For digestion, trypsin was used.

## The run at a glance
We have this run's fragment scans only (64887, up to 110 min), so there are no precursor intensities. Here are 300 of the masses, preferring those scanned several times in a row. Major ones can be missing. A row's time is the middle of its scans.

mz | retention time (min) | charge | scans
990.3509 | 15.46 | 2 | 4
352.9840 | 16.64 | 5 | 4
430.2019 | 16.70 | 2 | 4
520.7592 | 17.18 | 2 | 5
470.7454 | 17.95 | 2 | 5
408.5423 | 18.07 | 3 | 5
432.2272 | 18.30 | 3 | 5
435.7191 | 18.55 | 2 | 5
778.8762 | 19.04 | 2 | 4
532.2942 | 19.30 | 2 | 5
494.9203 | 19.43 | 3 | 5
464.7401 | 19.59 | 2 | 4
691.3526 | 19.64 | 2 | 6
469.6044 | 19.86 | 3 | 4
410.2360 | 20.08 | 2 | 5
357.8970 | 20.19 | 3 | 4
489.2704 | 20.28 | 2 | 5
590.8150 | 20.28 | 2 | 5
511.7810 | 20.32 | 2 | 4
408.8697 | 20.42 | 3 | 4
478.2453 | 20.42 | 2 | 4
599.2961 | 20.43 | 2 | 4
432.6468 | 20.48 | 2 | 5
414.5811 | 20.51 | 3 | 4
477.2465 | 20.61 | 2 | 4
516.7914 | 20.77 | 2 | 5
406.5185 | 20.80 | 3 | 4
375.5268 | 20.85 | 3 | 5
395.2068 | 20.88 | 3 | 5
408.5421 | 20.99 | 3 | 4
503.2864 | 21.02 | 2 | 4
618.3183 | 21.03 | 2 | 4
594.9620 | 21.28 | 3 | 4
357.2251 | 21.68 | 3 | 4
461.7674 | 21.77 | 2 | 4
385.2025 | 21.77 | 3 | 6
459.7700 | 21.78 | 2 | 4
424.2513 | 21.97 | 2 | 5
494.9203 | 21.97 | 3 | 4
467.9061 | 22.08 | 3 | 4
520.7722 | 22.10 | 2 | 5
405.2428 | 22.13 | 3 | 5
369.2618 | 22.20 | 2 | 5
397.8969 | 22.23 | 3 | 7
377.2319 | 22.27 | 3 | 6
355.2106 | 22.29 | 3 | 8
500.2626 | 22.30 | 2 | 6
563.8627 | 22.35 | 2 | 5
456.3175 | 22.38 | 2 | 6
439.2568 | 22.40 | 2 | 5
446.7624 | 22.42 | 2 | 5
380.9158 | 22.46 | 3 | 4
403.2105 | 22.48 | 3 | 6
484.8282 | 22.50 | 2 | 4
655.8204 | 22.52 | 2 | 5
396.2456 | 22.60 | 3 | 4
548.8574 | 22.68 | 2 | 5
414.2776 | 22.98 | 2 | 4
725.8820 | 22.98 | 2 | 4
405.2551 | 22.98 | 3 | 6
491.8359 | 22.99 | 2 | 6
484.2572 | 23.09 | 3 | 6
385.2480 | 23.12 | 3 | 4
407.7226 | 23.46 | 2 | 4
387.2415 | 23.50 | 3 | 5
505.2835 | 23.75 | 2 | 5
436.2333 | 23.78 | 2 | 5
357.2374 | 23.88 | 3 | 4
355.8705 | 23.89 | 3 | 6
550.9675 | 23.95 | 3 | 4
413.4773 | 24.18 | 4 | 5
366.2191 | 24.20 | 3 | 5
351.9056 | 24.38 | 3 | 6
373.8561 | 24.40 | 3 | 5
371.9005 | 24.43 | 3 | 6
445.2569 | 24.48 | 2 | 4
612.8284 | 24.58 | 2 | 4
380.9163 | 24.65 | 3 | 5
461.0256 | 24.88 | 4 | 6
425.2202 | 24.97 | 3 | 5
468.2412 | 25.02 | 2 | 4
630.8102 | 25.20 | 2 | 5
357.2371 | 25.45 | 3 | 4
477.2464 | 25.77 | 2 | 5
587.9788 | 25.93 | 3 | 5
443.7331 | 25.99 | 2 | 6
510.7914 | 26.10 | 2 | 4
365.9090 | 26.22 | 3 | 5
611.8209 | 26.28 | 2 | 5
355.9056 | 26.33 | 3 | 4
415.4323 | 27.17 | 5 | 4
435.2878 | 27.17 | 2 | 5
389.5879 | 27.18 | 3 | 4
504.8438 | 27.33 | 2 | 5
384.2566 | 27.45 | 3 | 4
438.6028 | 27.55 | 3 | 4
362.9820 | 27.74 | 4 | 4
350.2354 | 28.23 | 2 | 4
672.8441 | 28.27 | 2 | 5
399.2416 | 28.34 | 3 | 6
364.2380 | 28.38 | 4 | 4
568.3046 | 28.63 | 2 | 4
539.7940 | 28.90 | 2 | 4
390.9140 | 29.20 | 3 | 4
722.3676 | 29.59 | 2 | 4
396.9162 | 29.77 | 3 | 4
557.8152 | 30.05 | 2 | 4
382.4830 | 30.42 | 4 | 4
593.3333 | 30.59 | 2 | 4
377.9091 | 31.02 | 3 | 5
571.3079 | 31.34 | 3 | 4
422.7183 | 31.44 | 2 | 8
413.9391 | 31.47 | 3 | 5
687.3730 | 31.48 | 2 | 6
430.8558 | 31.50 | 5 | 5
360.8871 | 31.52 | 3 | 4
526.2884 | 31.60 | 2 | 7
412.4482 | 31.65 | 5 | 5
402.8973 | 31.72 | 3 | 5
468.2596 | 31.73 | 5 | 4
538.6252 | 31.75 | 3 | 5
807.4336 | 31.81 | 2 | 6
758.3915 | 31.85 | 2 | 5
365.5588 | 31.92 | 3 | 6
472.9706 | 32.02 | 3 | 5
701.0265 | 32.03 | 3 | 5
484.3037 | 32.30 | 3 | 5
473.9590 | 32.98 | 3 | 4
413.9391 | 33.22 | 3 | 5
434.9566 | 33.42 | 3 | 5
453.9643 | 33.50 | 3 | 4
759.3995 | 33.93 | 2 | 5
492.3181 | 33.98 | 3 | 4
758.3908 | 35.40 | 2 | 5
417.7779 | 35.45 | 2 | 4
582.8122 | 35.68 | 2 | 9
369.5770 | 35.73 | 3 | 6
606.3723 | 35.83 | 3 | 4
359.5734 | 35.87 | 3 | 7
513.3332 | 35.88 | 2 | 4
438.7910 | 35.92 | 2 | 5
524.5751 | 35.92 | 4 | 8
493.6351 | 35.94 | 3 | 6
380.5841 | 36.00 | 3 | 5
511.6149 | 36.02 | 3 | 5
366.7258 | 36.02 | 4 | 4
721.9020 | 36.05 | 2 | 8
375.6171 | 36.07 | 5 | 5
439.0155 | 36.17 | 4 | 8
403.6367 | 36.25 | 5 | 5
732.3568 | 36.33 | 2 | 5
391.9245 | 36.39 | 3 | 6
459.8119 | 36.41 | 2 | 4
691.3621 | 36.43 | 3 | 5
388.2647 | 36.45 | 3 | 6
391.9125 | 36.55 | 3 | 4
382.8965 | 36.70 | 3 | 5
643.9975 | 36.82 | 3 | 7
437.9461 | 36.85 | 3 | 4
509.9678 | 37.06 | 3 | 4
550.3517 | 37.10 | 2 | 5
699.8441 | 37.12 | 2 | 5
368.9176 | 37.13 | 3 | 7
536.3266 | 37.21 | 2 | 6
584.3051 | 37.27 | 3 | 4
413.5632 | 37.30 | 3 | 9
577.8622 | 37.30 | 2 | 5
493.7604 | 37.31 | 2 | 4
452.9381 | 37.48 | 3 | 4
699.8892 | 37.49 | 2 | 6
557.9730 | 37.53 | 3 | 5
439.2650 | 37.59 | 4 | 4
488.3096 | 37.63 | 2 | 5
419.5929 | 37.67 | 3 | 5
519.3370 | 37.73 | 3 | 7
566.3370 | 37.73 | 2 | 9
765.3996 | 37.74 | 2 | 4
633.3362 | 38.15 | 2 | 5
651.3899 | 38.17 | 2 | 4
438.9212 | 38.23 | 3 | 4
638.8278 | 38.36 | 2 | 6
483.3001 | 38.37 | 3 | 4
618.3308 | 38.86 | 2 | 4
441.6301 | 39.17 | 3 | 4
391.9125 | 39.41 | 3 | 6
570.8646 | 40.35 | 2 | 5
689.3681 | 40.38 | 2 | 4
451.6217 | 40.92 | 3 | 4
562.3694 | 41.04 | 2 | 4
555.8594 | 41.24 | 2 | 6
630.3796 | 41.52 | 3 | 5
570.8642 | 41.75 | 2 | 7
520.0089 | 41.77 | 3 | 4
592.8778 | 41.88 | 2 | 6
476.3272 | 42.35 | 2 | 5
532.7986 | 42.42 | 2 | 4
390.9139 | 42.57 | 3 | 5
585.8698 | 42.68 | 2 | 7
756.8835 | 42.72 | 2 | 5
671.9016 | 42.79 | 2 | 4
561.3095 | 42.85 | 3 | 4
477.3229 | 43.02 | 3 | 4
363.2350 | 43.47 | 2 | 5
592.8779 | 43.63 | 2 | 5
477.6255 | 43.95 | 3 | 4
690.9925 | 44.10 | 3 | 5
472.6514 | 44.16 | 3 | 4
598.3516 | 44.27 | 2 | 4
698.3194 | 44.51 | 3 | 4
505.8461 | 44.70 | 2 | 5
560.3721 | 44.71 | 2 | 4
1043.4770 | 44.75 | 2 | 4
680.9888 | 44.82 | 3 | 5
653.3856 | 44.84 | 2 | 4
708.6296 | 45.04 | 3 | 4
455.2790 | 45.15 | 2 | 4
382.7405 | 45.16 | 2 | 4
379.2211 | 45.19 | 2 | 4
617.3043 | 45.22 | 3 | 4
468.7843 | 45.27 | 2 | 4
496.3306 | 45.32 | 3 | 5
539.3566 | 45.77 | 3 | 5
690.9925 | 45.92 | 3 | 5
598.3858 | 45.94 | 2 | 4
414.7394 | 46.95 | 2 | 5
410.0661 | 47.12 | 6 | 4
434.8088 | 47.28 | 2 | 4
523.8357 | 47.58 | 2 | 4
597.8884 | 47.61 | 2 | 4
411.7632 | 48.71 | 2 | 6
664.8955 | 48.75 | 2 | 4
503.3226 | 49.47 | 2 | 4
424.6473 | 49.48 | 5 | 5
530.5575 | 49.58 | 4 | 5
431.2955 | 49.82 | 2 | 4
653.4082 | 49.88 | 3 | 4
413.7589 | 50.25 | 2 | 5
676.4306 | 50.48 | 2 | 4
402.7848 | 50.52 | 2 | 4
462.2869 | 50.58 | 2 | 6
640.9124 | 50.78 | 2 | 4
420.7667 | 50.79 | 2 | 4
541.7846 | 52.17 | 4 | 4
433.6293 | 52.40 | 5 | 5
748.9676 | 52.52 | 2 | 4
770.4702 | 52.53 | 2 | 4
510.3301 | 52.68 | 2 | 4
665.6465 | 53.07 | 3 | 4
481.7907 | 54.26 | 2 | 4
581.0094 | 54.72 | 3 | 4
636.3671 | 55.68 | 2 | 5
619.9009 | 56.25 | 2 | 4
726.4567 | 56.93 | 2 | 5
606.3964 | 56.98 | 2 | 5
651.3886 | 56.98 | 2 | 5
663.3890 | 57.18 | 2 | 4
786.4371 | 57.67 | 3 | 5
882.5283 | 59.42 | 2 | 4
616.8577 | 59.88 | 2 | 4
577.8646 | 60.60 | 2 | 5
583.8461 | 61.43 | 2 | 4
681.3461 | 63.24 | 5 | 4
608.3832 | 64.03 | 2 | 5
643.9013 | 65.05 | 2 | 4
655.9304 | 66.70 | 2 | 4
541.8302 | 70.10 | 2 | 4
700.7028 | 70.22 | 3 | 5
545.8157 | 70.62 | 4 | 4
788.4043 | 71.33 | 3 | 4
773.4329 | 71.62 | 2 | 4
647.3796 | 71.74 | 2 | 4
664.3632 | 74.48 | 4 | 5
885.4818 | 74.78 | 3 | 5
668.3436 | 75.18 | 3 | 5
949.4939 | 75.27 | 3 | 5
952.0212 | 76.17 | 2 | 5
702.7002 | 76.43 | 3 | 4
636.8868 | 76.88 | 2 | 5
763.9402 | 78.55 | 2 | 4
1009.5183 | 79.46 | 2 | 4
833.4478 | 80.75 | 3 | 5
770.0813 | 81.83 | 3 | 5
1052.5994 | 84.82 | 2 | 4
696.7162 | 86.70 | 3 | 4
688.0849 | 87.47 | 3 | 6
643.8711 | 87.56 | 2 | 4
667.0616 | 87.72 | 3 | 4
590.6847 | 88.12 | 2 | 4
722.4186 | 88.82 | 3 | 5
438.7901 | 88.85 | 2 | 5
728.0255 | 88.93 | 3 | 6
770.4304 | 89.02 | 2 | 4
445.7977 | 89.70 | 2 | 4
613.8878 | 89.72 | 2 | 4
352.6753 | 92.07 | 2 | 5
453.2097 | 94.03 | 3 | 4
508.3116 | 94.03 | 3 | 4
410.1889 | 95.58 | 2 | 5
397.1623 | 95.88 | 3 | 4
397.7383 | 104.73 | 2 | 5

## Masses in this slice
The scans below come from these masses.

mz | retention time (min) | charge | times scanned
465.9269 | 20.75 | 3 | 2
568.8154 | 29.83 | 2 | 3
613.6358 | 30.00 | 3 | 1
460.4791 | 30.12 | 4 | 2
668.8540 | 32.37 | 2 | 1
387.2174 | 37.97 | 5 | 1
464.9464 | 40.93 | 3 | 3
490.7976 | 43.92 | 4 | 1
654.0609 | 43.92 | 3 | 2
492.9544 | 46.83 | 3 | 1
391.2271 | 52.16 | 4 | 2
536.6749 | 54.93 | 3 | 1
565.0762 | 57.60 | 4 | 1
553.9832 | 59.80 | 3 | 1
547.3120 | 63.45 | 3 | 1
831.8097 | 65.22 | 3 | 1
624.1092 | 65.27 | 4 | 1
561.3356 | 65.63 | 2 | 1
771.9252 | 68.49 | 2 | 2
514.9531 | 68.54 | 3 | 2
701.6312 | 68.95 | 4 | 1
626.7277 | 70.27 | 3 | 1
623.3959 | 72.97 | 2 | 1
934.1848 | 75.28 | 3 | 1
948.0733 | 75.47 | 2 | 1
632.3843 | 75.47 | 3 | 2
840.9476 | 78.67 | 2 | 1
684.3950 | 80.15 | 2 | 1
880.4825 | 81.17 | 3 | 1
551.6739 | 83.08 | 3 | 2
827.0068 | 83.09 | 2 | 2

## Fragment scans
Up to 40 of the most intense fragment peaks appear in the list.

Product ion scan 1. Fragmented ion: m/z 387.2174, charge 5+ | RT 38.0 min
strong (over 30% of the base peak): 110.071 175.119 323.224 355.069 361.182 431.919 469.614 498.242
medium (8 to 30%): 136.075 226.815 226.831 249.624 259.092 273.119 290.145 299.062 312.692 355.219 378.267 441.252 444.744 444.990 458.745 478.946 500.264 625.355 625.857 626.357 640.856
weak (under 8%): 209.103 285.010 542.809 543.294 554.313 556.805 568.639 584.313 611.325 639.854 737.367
Best match: no confident match

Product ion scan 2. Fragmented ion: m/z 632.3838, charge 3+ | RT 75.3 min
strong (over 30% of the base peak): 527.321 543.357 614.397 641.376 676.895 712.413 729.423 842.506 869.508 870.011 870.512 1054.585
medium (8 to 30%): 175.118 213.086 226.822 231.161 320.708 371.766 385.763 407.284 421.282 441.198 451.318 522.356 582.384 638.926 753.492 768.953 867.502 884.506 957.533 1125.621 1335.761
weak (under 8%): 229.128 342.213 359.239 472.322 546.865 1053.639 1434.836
Best match: (+304.21)-RVPLAPDIDAAIIAR
Probability correct: 99%
Fragment assignments:
  175.118 y1
  213.086 int PD
  229.128 y2-NH3
  231.161 b1^2
  320.708 b3-NH3^2
  342.213 y3-NH3
  359.239 y3
  385.763 b4^2
  421.282 b5^2
  441.198 int PDID
  472.322 y4
  527.321 b7^2
  543.357 y5
  614.397 y6
  641.376 b9^2
  676.895 b10^2
  712.413 b11^2
  729.423 y7
  753.492 b4-NH3
  768.953 b12^2
  842.506 y8
  957.533 y9
  1053.639 b7
  1054.585 y10
  1125.621 y11
  1335.761 y13
  1434.836 y14

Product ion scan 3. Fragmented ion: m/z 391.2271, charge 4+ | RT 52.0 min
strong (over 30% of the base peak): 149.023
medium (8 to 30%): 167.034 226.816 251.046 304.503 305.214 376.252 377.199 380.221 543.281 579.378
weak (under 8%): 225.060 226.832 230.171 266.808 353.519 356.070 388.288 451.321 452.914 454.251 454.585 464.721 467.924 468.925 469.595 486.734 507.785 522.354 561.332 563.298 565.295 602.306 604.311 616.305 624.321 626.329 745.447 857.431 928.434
Best match: no reliable match

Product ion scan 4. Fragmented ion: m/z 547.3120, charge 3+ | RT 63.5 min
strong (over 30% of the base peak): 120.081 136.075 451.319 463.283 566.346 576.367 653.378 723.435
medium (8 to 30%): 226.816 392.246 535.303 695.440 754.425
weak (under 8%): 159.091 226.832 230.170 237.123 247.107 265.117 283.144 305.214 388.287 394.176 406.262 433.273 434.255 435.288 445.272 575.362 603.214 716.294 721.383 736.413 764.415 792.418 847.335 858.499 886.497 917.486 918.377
Best match: (+304.21)-SAIFYTSDK(+304.21)
Probability correct: 99%
Fragment assignments:
  120.081 F immonium
  136.075 Y immonium
  237.123 int YT-CO
  247.107 int YT-H2O
  265.117 int YT
  305.214 whole tag
  392.246 b1
  435.288 a2
  445.272 b2-H2O
  451.319 y1
  463.283 b2
  566.346 y2
  576.367 b3
  653.378 y3
  695.440 a4
  723.435 b4
  736.413 y4-H2O
  754.425 y4
  858.499 a5
  886.497 b5
  917.486 y5

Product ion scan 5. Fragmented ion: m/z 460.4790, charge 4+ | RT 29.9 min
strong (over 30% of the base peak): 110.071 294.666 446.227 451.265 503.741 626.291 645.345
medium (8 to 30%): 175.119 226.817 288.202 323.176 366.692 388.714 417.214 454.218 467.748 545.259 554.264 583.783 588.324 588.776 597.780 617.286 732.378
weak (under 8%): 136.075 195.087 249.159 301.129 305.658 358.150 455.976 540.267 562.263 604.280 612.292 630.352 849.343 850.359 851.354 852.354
Best match: (+304.21)-RGEEDDTSGHYLR
Probability correct: 99%
Fragment assignments:
  110.071 H immonium
  136.075 Y immonium
  175.119 y1
  195.087 int GH
  288.202 y2
  294.666 y4^2
  301.129 int HY
  323.176 y5^2
  358.150 int GHY
  366.692 y6^2
  388.714 b4^2
  417.214 y7^2
  446.227 b5^2
  451.265 y3
  455.976 precursor-H2O^4
  503.741 b6^2
  545.259 b7-H2O^2
  554.264 b7^2
  588.324 y4
  588.776 b8-H2O^2
  597.780 b8^2
  617.286 b9-H2O^2
  626.291 b9^2
  630.352 b3-NH3
  645.345 y5
  732.378 y6

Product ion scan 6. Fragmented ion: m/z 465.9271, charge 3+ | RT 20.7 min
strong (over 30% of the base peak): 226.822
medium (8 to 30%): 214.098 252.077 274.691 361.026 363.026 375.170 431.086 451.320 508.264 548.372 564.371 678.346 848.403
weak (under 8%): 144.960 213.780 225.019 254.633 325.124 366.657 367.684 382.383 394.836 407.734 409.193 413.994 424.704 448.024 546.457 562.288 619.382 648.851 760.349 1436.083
Best match: VHRDPENPK(+304.21)
Probability correct: 99%
Fragment assignments:
  254.633 b4^2
  274.691 y2^2
  367.684 b6^2
  409.193 int HRD
  424.704 b7^2
  451.320 y1
  508.264 b4
  548.372 y2
  648.851 y8^2
  848.403 b7

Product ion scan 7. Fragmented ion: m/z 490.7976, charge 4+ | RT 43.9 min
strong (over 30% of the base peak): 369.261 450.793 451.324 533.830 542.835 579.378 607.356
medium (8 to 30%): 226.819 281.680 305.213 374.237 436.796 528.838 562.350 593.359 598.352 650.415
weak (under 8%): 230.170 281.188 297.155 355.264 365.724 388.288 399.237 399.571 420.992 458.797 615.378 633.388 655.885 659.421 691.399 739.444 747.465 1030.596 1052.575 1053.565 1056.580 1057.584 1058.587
Best match: (+304.21)-K(+304.21)YPSEPAQK(+304.21)
Probability correct: 99%
Fragment assignments:
  281.680 y2-NH3^2
  297.155 int PAQ
  305.213 whole tag
  365.724 y4-NH3^2
  369.261 b1^2
  374.237 y4^2
  450.793 b2^2
  533.830 b4-H2O^2
  542.835 b4^2
  562.350 y2-NH3
  579.378 y2
  598.352 b5-H2O^2
  607.356 b5^2
  633.388 y3-NH3
  650.415 y3
  655.885 b6^2
  691.399 b7^2
  747.465 y4

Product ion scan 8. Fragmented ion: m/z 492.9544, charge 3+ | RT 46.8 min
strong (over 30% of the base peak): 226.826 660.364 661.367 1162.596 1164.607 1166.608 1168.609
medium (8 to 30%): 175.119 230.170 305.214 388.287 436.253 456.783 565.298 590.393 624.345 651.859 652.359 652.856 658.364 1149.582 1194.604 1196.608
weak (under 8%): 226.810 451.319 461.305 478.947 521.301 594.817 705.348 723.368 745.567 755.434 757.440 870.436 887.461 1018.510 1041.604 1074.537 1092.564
Best match: (+304.21)-MEGTFK(+304.21)R
Probability correct: 90%
Fragment assignments:
  175.119 y1
  305.214 whole tag
  436.253 b1
  456.783 y5^2
  521.301 y6^2
  565.298 b2
  590.393 y2-NH3
  705.348 b4-H2O
  723.368 b4
  870.436 b5
  1041.604 y6

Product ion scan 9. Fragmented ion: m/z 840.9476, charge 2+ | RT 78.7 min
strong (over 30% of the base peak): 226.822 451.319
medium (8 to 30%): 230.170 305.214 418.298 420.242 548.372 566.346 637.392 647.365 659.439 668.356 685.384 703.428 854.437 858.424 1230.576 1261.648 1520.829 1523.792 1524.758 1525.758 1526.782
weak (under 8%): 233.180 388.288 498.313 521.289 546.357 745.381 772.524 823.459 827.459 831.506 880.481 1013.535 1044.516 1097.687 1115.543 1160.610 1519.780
Best match: (+304.21)-DTFWW(+3.99)ADK(+304.21)
Probability correct: 60%
Next best: (+304.21)-DTFW(+3.99)WADK(+304.21) 30%
Fragment assignments (best match):
  305.214 whole tag
  420.242 b1
  451.319 y1
  521.289 b2
  566.346 y2
  637.392 y3
  668.356 b3
  827.459 y4
  854.437 b4
  1013.535 y5
  1044.516 b5
  1115.543 b6
  1160.610 y6
  1230.576 b7
  1261.648 y7

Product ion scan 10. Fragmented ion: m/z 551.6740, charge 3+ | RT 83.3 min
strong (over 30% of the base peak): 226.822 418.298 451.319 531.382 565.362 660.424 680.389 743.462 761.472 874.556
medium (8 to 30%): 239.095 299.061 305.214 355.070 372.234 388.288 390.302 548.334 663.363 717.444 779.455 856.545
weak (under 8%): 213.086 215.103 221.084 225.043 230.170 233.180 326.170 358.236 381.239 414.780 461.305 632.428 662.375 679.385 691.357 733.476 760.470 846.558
Best match: (+304.21)-LIETLVDNK(+304.21)
Probability correct: 99%
Fragment assignments:
  215.103 int VD
  305.214 whole tag
  390.302 a1
  418.298 b1
  451.319 y1
  531.382 b2
  548.334 y2-NH3
  565.362 y2
  632.428 a3
  660.424 b3
  662.375 y3-H2O
  663.363 y3-NH3
  680.389 y3
  733.476 a4
  743.462 b4-H2O
  761.472 b4
  779.455 y4
  846.558 a5
  856.545 b5-H2O
  874.556 b5

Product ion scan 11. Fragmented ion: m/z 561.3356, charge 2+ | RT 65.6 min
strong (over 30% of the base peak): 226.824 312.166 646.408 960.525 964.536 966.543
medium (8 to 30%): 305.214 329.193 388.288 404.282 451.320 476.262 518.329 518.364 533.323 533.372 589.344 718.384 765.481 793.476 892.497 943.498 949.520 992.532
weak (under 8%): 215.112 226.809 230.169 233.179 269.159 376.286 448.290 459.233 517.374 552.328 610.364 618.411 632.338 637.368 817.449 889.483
Best match: (+304.21)-VELFPGR
Probability correct: 95%
Fragment assignments:
  215.112 y2-NH3
  305.214 whole tag
  312.166 y3-NH3
  329.193 y3
  376.286 a1
  404.282 b1
  459.233 y4-NH3
  476.262 y4
  533.323 b2
  552.328 precursor-H2O^2
  589.344 y5
  618.411 a3
  646.408 b3
  718.384 y6
  765.481 a4
  793.476 b4

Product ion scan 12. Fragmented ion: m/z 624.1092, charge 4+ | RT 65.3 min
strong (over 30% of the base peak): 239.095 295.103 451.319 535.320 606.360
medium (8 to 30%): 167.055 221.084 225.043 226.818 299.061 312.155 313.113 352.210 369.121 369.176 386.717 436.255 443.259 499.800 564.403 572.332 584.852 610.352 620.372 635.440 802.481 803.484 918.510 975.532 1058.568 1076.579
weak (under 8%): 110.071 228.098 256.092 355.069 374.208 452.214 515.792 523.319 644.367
Best match: (+304.21)-TTHQLLAVASSTGGTEALK(+304.21)
Probability correct: 65%
Next best: (+304.21)-TTHQLIAVASSTGGTEALK(+304.21) 35%
Fragment assignments (best match):
  110.071 H immonium
  386.717 b4^2
  443.259 b5^2
  451.319 y1
  499.800 b6^2
  535.320 b7^2
  564.403 y2
  584.852 b8^2
  620.372 b9^2
  635.440 y3
  644.367 b3

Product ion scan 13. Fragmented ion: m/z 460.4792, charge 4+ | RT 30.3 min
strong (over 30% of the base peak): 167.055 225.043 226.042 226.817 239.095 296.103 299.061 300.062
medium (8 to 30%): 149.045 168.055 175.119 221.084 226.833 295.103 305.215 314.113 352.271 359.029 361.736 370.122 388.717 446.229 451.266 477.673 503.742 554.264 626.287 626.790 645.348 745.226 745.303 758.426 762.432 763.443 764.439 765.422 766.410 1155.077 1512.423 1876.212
The same precursor as scan 5 and at about the same time. The peaks in common include that scan's b4^2, b5^2, b6^2, b7^2, b9^2, y1, y3 and y5.
Best match: (+304.21)-RGEEDDTSGHYLR
Probability correct: 90%
Fragment assignments:
  175.119 y1
  305.215 whole tag
  388.717 b4^2
  446.229 b5^2
  451.266 y3
  503.742 b6^2
  554.264 b7^2
  626.287 b9^2
  626.790 b9^2 M+1
  645.348 y5

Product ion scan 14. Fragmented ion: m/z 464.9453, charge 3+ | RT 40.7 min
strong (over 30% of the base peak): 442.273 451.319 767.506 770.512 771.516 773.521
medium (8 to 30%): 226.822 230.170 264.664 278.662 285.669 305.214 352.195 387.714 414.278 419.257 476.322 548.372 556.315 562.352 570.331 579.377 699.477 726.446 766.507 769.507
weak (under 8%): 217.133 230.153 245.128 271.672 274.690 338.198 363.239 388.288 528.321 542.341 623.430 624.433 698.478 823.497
Best match: (+304.21)-NHFAAPK(+304.21)
Probability correct: 99%
Fragment assignments:
  274.690 y2^2
  278.662 b2^2
  305.214 whole tag
  352.195 b3^2
  387.714 b4^2
  419.257 b1
  451.319 y1
  528.321 a2
  548.372 y2
  556.315 b2

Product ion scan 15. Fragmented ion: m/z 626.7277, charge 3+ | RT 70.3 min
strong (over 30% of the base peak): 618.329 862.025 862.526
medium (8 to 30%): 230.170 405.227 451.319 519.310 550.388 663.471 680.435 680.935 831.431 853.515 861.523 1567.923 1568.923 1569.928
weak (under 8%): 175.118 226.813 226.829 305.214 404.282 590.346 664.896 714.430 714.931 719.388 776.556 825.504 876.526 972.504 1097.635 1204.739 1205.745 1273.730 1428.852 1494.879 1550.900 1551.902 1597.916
Best match: (+304.21)-VDAERNLLLVK(+304.21)
Probability correct: 99%
Fragment assignments:
  305.214 whole tag
  404.282 b1
  451.319 y1
  519.310 b2
  550.388 y2
  590.346 b3
  663.471 y3
  664.896 b9^2
  680.435 y9^2
  680.935 y9^2 M+1
  714.430 b10^2
  714.931 b10^2 M+1
  719.388 b4
  776.556 y4
  972.504 b6-NH3

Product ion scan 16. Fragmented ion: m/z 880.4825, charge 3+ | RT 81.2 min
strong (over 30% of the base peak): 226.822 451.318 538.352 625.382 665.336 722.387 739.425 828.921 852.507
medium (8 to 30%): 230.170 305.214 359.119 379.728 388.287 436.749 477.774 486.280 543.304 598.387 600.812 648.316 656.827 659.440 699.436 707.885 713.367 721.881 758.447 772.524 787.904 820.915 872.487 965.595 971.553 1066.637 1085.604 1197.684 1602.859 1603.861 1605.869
Best match: PNNK(+304.21)NVNDELMTLLNSSK(+304.21)
Probability correct: 99%
Fragment assignments:
  305.214 whole tag
  359.119 int NDE
  379.728 b4^2
  436.749 b5^2
  451.318 y1
  477.774 b6-NH3^2
  486.280 b6^2
  538.352 y2
  543.304 b7^2
  600.812 b8^2
  625.382 y3
  656.827 b9-NH3^2
  665.336 b9^2
  713.367 b10-NH3^2
  721.881 b10^2
  722.387 y4-NH3
  739.425 y4
  758.447 b4
  828.921 b12-H2O^2
  852.507 y5
  872.487 b5
  965.595 y6
  971.553 b6
  1066.637 y7
  1085.604 b7
  1197.684 y8

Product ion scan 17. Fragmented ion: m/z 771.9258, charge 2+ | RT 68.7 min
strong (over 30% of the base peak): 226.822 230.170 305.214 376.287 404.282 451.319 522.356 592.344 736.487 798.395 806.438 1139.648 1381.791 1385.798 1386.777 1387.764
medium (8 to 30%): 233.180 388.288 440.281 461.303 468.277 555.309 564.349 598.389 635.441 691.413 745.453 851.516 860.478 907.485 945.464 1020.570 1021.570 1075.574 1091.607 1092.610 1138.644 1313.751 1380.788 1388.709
Best match: (+304.21)-YSQDFFK(+304.21)
Probability correct: 99%
Fragment assignments:
  305.214 whole tag
  440.281 a1
  451.319 y1
  468.277 b1
  555.309 b2
  598.389 y2
  745.453 y3
  798.395 b4
  860.478 y4
  945.464 b5
  1075.574 y6

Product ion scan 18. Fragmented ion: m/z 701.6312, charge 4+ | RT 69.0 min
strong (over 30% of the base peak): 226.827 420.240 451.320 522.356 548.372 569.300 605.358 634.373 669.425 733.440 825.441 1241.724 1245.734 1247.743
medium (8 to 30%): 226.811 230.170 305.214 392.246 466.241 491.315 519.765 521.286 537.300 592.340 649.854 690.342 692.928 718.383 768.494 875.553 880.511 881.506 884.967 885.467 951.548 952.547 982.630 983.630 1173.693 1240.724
Best match: (+304.21)-SVNYGPLGYIHN(+0.98)GK(+304.21)IDYQR
Probability correct: 98%
Fragment assignments:
  305.214 whole tag
  392.246 b1
  466.241 y3
  491.315 b2
  592.340 y7^2
  605.358 b3
  649.854 y8^2
  718.383 y9^2
  825.441 b5
  884.967 y12^2
  885.467 y12^2 M+1

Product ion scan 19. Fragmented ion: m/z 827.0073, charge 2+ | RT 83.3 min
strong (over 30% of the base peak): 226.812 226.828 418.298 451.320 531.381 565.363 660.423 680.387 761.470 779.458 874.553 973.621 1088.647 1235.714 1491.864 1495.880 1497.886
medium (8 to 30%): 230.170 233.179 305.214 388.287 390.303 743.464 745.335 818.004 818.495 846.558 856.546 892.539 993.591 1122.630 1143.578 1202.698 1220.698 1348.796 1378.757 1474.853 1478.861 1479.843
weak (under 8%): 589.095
The same neutral mass as scan 10, at another charge and at about the same time. Shared peaks include that scan's b2, b3, b4, b5, y1, y2, y3 and y4.
Best match: (+304.21)-LIETLVDNK(+304.21)
Probability correct: 99%
Fragment assignments:
  305.214 whole tag
  390.303 a1
  418.298 b1
  451.320 y1
  531.381 b2
  565.363 y2
  660.423 b3
  680.387 y3
  743.464 b4-H2O
  761.470 b4
  779.458 y4
  818.004 precursor-H2O^2
  818.495 precursor-NH3^2
  846.558 a5
  856.546 b5-H2O
  874.553 b5
  892.539 y5
  973.621 b6
  993.591 y6
  1088.647 b7
  1122.630 y7
  1202.698 b8
  1235.714 y8

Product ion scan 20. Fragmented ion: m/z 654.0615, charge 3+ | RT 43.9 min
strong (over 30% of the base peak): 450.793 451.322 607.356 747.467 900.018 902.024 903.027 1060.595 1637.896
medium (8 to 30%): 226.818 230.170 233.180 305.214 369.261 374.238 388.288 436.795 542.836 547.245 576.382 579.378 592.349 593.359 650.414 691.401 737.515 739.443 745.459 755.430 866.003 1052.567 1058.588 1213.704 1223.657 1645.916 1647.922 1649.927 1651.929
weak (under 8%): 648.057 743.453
Same neutral mass as scan 7, in a different charge state and at about the same time. The peaks in common include that scan's b2^2, b4^2, b5^2, b7^2, y2, y3, y4 and y4^2.
Best match: (+304.21)-K(+304.21)YPSEPAQK(+304.21)
Probability correct: 99%
Fragment assignments:
  305.214 whole tag
  369.261 b1^2
  374.238 y4^2
  450.793 b2^2
  451.322 y1
  542.836 b4^2
  579.378 y2
  607.356 b5^2
  648.057 precursor-H2O^3
  650.414 y3
  691.401 b7^2
  737.515 b1
  747.467 y4
  755.430 b8^2
  1060.595 y7
  1213.704 b5
  1223.657 y8

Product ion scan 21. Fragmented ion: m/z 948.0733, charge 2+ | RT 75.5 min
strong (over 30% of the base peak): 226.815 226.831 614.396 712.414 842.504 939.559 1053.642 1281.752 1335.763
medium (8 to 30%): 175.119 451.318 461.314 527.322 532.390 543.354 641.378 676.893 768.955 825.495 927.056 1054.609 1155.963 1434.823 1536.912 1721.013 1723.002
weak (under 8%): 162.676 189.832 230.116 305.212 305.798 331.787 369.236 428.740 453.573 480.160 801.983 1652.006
The same neutral mass as scan 2, in a different charge state and at about the same time. Recurring here: that scan's b11^2, b12^2, y1, y5, y6, y8, y13 and y14.
Best match: (+304.21)-RVPLAPDIDAAIIAR
Probability correct: 99%
Fragment assignments:
  175.119 y1
  305.212 whole tag
  461.314 b1
  527.322 b7^2
  532.390 a2
  543.354 y5
  614.396 y6
  641.378 b9^2
  676.893 b10^2
  712.414 b11^2
  768.955 b12^2
  825.495 b13^2
  842.504 y8
  939.559 precursor-NH3^2
  1053.642 b7
  1281.752 b9
  1335.763 y13
  1434.823 y14
  1536.912 b12
  1721.013 b14

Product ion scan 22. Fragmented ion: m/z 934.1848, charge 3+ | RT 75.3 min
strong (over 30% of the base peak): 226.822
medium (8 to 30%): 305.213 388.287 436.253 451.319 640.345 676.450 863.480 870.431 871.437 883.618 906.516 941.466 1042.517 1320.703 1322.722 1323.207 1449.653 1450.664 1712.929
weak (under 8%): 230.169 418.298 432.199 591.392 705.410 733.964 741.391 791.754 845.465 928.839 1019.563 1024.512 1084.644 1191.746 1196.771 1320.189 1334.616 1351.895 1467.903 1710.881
Best match: (+304.21)-MGFTEATYEN(+0.98)GINALK(+304.21)K(+304.21)
Probability correct: 90%
Fragment assignments:
  305.213 whole tag
  436.253 b1
  451.319 y1
  591.392 y5^2
  640.345 b3
  676.450 y7^2
  733.964 y8^2
  741.391 b4
  870.431 b5
  871.437 b5 M+1
  883.618 y2
  941.466 b6
  1024.512 b7-H2O
  1042.517 b7
  1334.616 b9
  1351.895 y7
  1449.653 b10
  1450.664 b10 M+1

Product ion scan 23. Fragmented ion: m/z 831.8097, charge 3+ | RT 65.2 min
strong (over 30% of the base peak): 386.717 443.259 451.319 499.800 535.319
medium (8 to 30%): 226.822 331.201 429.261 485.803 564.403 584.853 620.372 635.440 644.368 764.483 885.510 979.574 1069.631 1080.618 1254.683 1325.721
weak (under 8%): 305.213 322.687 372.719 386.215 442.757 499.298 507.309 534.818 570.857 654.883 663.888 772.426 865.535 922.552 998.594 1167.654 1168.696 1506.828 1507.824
Best match: (+304.21)-TTHQLLAVASSTGGTEALK(+304.21)
Probability correct: 65%
Next best: (+304.21)-TTHQLIAVASSTGGTEALK(+304.21) 35%
Fragment assignments (best match):
  305.213 whole tag
  322.687 b3^2
  386.717 b4^2
  443.259 b5^2
  451.319 y1
  499.800 b6^2
  507.309 b2
  535.319 b7^2
  564.403 y2
  584.853 b8^2
  620.372 b9^2
  635.440 y3
  644.368 b3
  654.883 b10-H2O^2
  663.888 b10^2
  764.483 y4
  772.426 b4
  865.535 y5
  885.510 b5
  922.552 y6
  979.574 y7
  998.594 b6
  1069.631 b7
  1080.618 y8
  1167.654 y9
  1168.696 b8
  1254.683 y10
  1325.721 y11

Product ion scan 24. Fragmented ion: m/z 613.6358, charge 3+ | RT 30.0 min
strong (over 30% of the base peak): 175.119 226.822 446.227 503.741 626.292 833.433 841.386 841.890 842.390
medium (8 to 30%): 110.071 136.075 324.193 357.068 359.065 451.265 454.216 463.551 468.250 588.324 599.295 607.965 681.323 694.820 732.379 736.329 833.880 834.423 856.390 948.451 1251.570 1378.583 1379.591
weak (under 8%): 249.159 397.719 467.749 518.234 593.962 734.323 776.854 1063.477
Same neutral mass as scan 5, at another charge and at about the same time. Recurring here: that scan's b5^2, b6^2, b9^2, y1, y3, y4 and y6.
Best match: (+304.21)-RGEEDDTSGHYLR
Probability correct: 99%
Fragment assignments:
  110.071 H immonium
  136.075 Y immonium
  175.119 y1
  324.193 b3^2
  446.227 b5^2
  451.265 y3
  503.741 b6^2
  588.324 y4
  607.965 precursor-NH3^3
  626.292 b9^2
  694.820 b10^2
  732.379 y6
  833.433 y7
  948.451 y8
  1063.477 y9
  1251.570 b9
  1378.583 y12
  1379.591 y12 M+1

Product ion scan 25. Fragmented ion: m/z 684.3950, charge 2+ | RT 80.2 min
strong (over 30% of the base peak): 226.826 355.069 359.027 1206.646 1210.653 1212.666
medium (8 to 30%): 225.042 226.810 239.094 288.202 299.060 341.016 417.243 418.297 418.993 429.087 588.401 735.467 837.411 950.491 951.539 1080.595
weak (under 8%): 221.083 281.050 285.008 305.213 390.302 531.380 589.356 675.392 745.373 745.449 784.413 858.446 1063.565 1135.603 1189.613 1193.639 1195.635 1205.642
Best match: (+304.21)-ILGFSEELR
Probability correct: 99%
Fragment assignments:
  288.202 y2
  305.213 whole tag
  390.302 a1
  417.243 y3
  418.297 b1
  531.380 b2
  588.401 b3
  675.392 precursor-H2O^2
  735.467 b4
  837.411 y7
  950.491 y8
  951.539 b6
  1080.595 b7

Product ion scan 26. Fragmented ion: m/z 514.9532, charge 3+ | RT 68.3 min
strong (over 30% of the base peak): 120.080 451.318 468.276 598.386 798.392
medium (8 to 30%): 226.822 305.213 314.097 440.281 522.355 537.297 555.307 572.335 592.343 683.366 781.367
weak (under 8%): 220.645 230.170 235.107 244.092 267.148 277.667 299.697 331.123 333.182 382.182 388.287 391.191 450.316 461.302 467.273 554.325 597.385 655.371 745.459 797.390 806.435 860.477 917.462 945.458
The same neutral mass as scan 17, in a different charge state and at about the same time. The peaks in common include that scan's b1, b2, b4, b5, y1, y2, y3 and y4.
Best match: (+304.21)-YSQDFFK(+304.21)
Probability correct: 99%
Fragment assignments:
  120.080 F immonium
  244.092 int QD
  299.697 y2^2
  305.213 whole tag
  331.123 int SQD
  440.281 a1
  451.318 y1
  468.276 b1
  537.297 b2-H2O
  555.307 b2
  598.386 y2
  655.371 a3
  683.366 b3
  745.459 y3
  781.367 b4-NH3
  798.392 b4
  860.477 y4
  917.462 a5
  945.458 b5

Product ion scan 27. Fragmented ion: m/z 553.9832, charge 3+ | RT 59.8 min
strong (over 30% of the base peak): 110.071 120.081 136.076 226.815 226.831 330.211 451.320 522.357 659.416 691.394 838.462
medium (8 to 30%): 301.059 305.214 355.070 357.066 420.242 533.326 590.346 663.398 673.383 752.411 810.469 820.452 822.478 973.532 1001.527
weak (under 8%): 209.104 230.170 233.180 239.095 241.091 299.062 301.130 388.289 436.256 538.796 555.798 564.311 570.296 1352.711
Best match: (+304.21)-DLGTFYHAK(+304.21)
Probability correct: 99%
Fragment assignments:
  110.071 H immonium
  120.081 F immonium
  136.076 Y immonium
  209.104 int HA
  301.130 int YH
  305.214 whole tag
  330.211 y3^2
  420.242 b1
  451.320 y1
  522.357 y2
  533.326 b2
  555.798 y7-NH3^2
  564.311 y7^2
  590.346 b3
  659.416 y3
  663.398 a4
  673.383 b4-H2O
  691.394 b4
  810.469 a5
  820.452 b5-H2O
  822.478 y4
  838.462 b5
  973.532 a6
  1001.527 b6

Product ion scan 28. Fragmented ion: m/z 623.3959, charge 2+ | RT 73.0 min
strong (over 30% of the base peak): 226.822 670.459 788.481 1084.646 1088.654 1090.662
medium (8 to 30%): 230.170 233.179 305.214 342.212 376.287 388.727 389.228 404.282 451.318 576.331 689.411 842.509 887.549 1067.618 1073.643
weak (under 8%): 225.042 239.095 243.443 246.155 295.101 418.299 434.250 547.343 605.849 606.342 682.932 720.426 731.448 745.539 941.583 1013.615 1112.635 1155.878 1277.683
Best match: (+304.21)-VGDLVVIAR
Probability correct: 99%
Fragment assignments:
  246.155 y2
  305.214 whole tag
  342.212 y3-NH3
  376.287 a1
  404.282 b1
  576.331 b3
  670.459 y6
  689.411 b4
  788.481 b5
  842.509 y8
  887.549 b6

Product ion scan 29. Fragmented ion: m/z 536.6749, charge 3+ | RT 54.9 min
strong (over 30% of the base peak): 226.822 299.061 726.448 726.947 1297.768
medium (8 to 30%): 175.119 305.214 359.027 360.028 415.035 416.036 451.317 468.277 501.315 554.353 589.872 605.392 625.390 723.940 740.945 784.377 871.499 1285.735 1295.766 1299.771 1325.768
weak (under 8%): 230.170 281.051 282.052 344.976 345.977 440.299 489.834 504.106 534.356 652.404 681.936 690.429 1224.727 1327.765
Best match: (+304.21)-K(+304.21)AAVEAAIAR
Probability correct: 90%
Fragment assignments:
  175.119 y1
  305.214 whole tag
  440.299 b3^2
  489.834 b4^2
  501.315 y5
  554.353 b5^2
  589.872 b6^2
  625.390 b7^2
  681.936 b8^2
  871.499 y9

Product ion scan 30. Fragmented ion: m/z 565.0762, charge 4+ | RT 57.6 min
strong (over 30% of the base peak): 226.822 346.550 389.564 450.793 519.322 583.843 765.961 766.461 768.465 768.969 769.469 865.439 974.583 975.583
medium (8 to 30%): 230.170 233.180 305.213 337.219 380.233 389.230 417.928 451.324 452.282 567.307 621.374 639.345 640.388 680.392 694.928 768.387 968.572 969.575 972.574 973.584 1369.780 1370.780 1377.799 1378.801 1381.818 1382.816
Best match: (+304.21)-YK(+304.21)HEIIPEVTYTR
Probability correct: 99%
Fragment assignments:
  305.213 whole tag
  346.550 b3^3
  389.564 b4^3
  450.793 b2^2
  519.322 b3^2
  583.843 b4^2
  639.345 y5
  640.388 b5^2
  768.387 y6
  865.439 y7

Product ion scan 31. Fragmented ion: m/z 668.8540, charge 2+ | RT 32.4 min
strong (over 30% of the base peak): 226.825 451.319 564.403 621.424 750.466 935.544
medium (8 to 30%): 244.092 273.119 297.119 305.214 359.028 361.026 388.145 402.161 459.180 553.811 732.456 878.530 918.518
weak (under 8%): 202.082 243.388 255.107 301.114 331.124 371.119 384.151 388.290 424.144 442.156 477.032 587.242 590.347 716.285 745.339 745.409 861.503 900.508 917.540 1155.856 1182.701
Best match: ASNEGQEGLK(+304.21)
Probability correct: 99%
Fragment assignments:
  202.082 int SN
  244.092 int NE
  255.107 b3-H2O
  273.119 b3
  301.114 int NEG
  305.214 whole tag
  331.124 int SNE
  384.151 b4-H2O
  388.145 int SNEG
  402.161 b4
  442.156 b5-NH3
  451.319 y1
  459.180 b5
  564.403 y2
  587.242 b6
  621.424 y3
  716.285 b7
  732.456 y4-H2O
  750.466 y4
  861.503 y5-NH3
  878.530 y5
  917.540 y6-H2O
  918.518 y6-NH3
  935.544 y6

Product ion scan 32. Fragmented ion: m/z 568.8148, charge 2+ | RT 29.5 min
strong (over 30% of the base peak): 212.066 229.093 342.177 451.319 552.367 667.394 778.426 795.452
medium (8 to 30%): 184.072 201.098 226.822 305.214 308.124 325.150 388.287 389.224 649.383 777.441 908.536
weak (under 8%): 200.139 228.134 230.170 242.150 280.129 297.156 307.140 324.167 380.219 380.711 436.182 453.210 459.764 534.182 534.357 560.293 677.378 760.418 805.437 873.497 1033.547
Best match: NNLQDTK(+304.21)
Probability correct: 99%
Fragment assignments:
  200.139 int NL-CO
  201.098 a2
  212.066 b2-NH3
  228.134 int NL
  229.093 b2
  242.150 int LQ
  305.214 whole tag
  324.167 b3-H2O
  325.150 b3-NH3
  342.177 b3
  389.224 y4-H2O^2
  451.319 y1
  453.210 b4-NH3
  534.357 y2-H2O
  552.367 y2
  649.383 y3-H2O
  667.394 y3
  777.441 y4-H2O
  778.426 y4-NH3
  795.452 y4
  908.536 y5

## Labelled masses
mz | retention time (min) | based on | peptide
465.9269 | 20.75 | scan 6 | VHRDPENPK(+304.21)
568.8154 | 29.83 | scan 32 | NNLQDTK(+304.21)
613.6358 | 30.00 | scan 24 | (+304.21)-RGEEDDTSGHYLR
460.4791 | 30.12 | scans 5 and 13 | (+304.21)-RGEEDDTSGHYLR
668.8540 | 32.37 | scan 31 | ASNEGQEGLK(+304.21)
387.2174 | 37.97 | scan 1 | no label
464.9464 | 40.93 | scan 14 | (+304.21)-NHFAAPK(+304.21)
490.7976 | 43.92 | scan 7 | (+304.21)-K(+304.21)YPSEPAQK(+304.21)
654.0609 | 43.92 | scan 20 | (+304.21)-K(+304.21)YPSEPAQK(+304.21)
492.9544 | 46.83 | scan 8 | (+304.21)-MEGTFK(+304.21)R
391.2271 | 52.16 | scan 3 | no label
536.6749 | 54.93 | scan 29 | (+304.21)-K(+304.21)AAVEAAIAR
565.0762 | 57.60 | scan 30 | (+304.21)-YK(+304.21)HEIIPEVTYTR
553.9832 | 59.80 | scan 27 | (+304.21)-DLGTFYHAK(+304.21)
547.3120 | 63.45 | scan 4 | (+304.21)-SAIFYTSDK(+304.21)
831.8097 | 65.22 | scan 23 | (+304.21)-TTHQLLAVASSTGGTEALK(+304.21) (I or L uncertain)
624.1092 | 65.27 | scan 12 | (+304.21)-TTHQLLAVASSTGGTEALK(+304.21) (I or L uncertain)
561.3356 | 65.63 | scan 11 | (+304.21)-VELFPGR
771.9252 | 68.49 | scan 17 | (+304.21)-YSQDFFK(+304.21)
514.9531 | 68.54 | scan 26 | (+304.21)-YSQDFFK(+304.21)
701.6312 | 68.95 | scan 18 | (+304.21)-SVNYGPLGYIHN(+0.98)GK(+304.21)IDYQR
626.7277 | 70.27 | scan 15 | (+304.21)-VDAERNLLLVK(+304.21)
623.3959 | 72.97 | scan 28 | (+304.21)-VGDLVVIAR
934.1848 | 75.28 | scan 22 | (+304.21)-MGFTEATYEN(+0.98)GINALK(+304.21)K(+304.21)
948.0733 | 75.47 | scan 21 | (+304.21)-RVPLAPDIDAAIIAR
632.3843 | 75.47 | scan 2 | (+304.21)-RVPLAPDIDAAIIAR
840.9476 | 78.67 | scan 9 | (+304.21)-DTFWW(+3.99)ADK(+304.21) (site uncertain)
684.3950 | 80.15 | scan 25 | (+304.21)-ILGFSEELR
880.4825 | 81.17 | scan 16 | PNNK(+304.21)NVNDELMTLLNSSK(+304.21)
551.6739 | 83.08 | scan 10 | (+304.21)-LIETLVDNK(+304.21)
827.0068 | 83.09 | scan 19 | (+304.21)-LIETLVDNK(+304.21)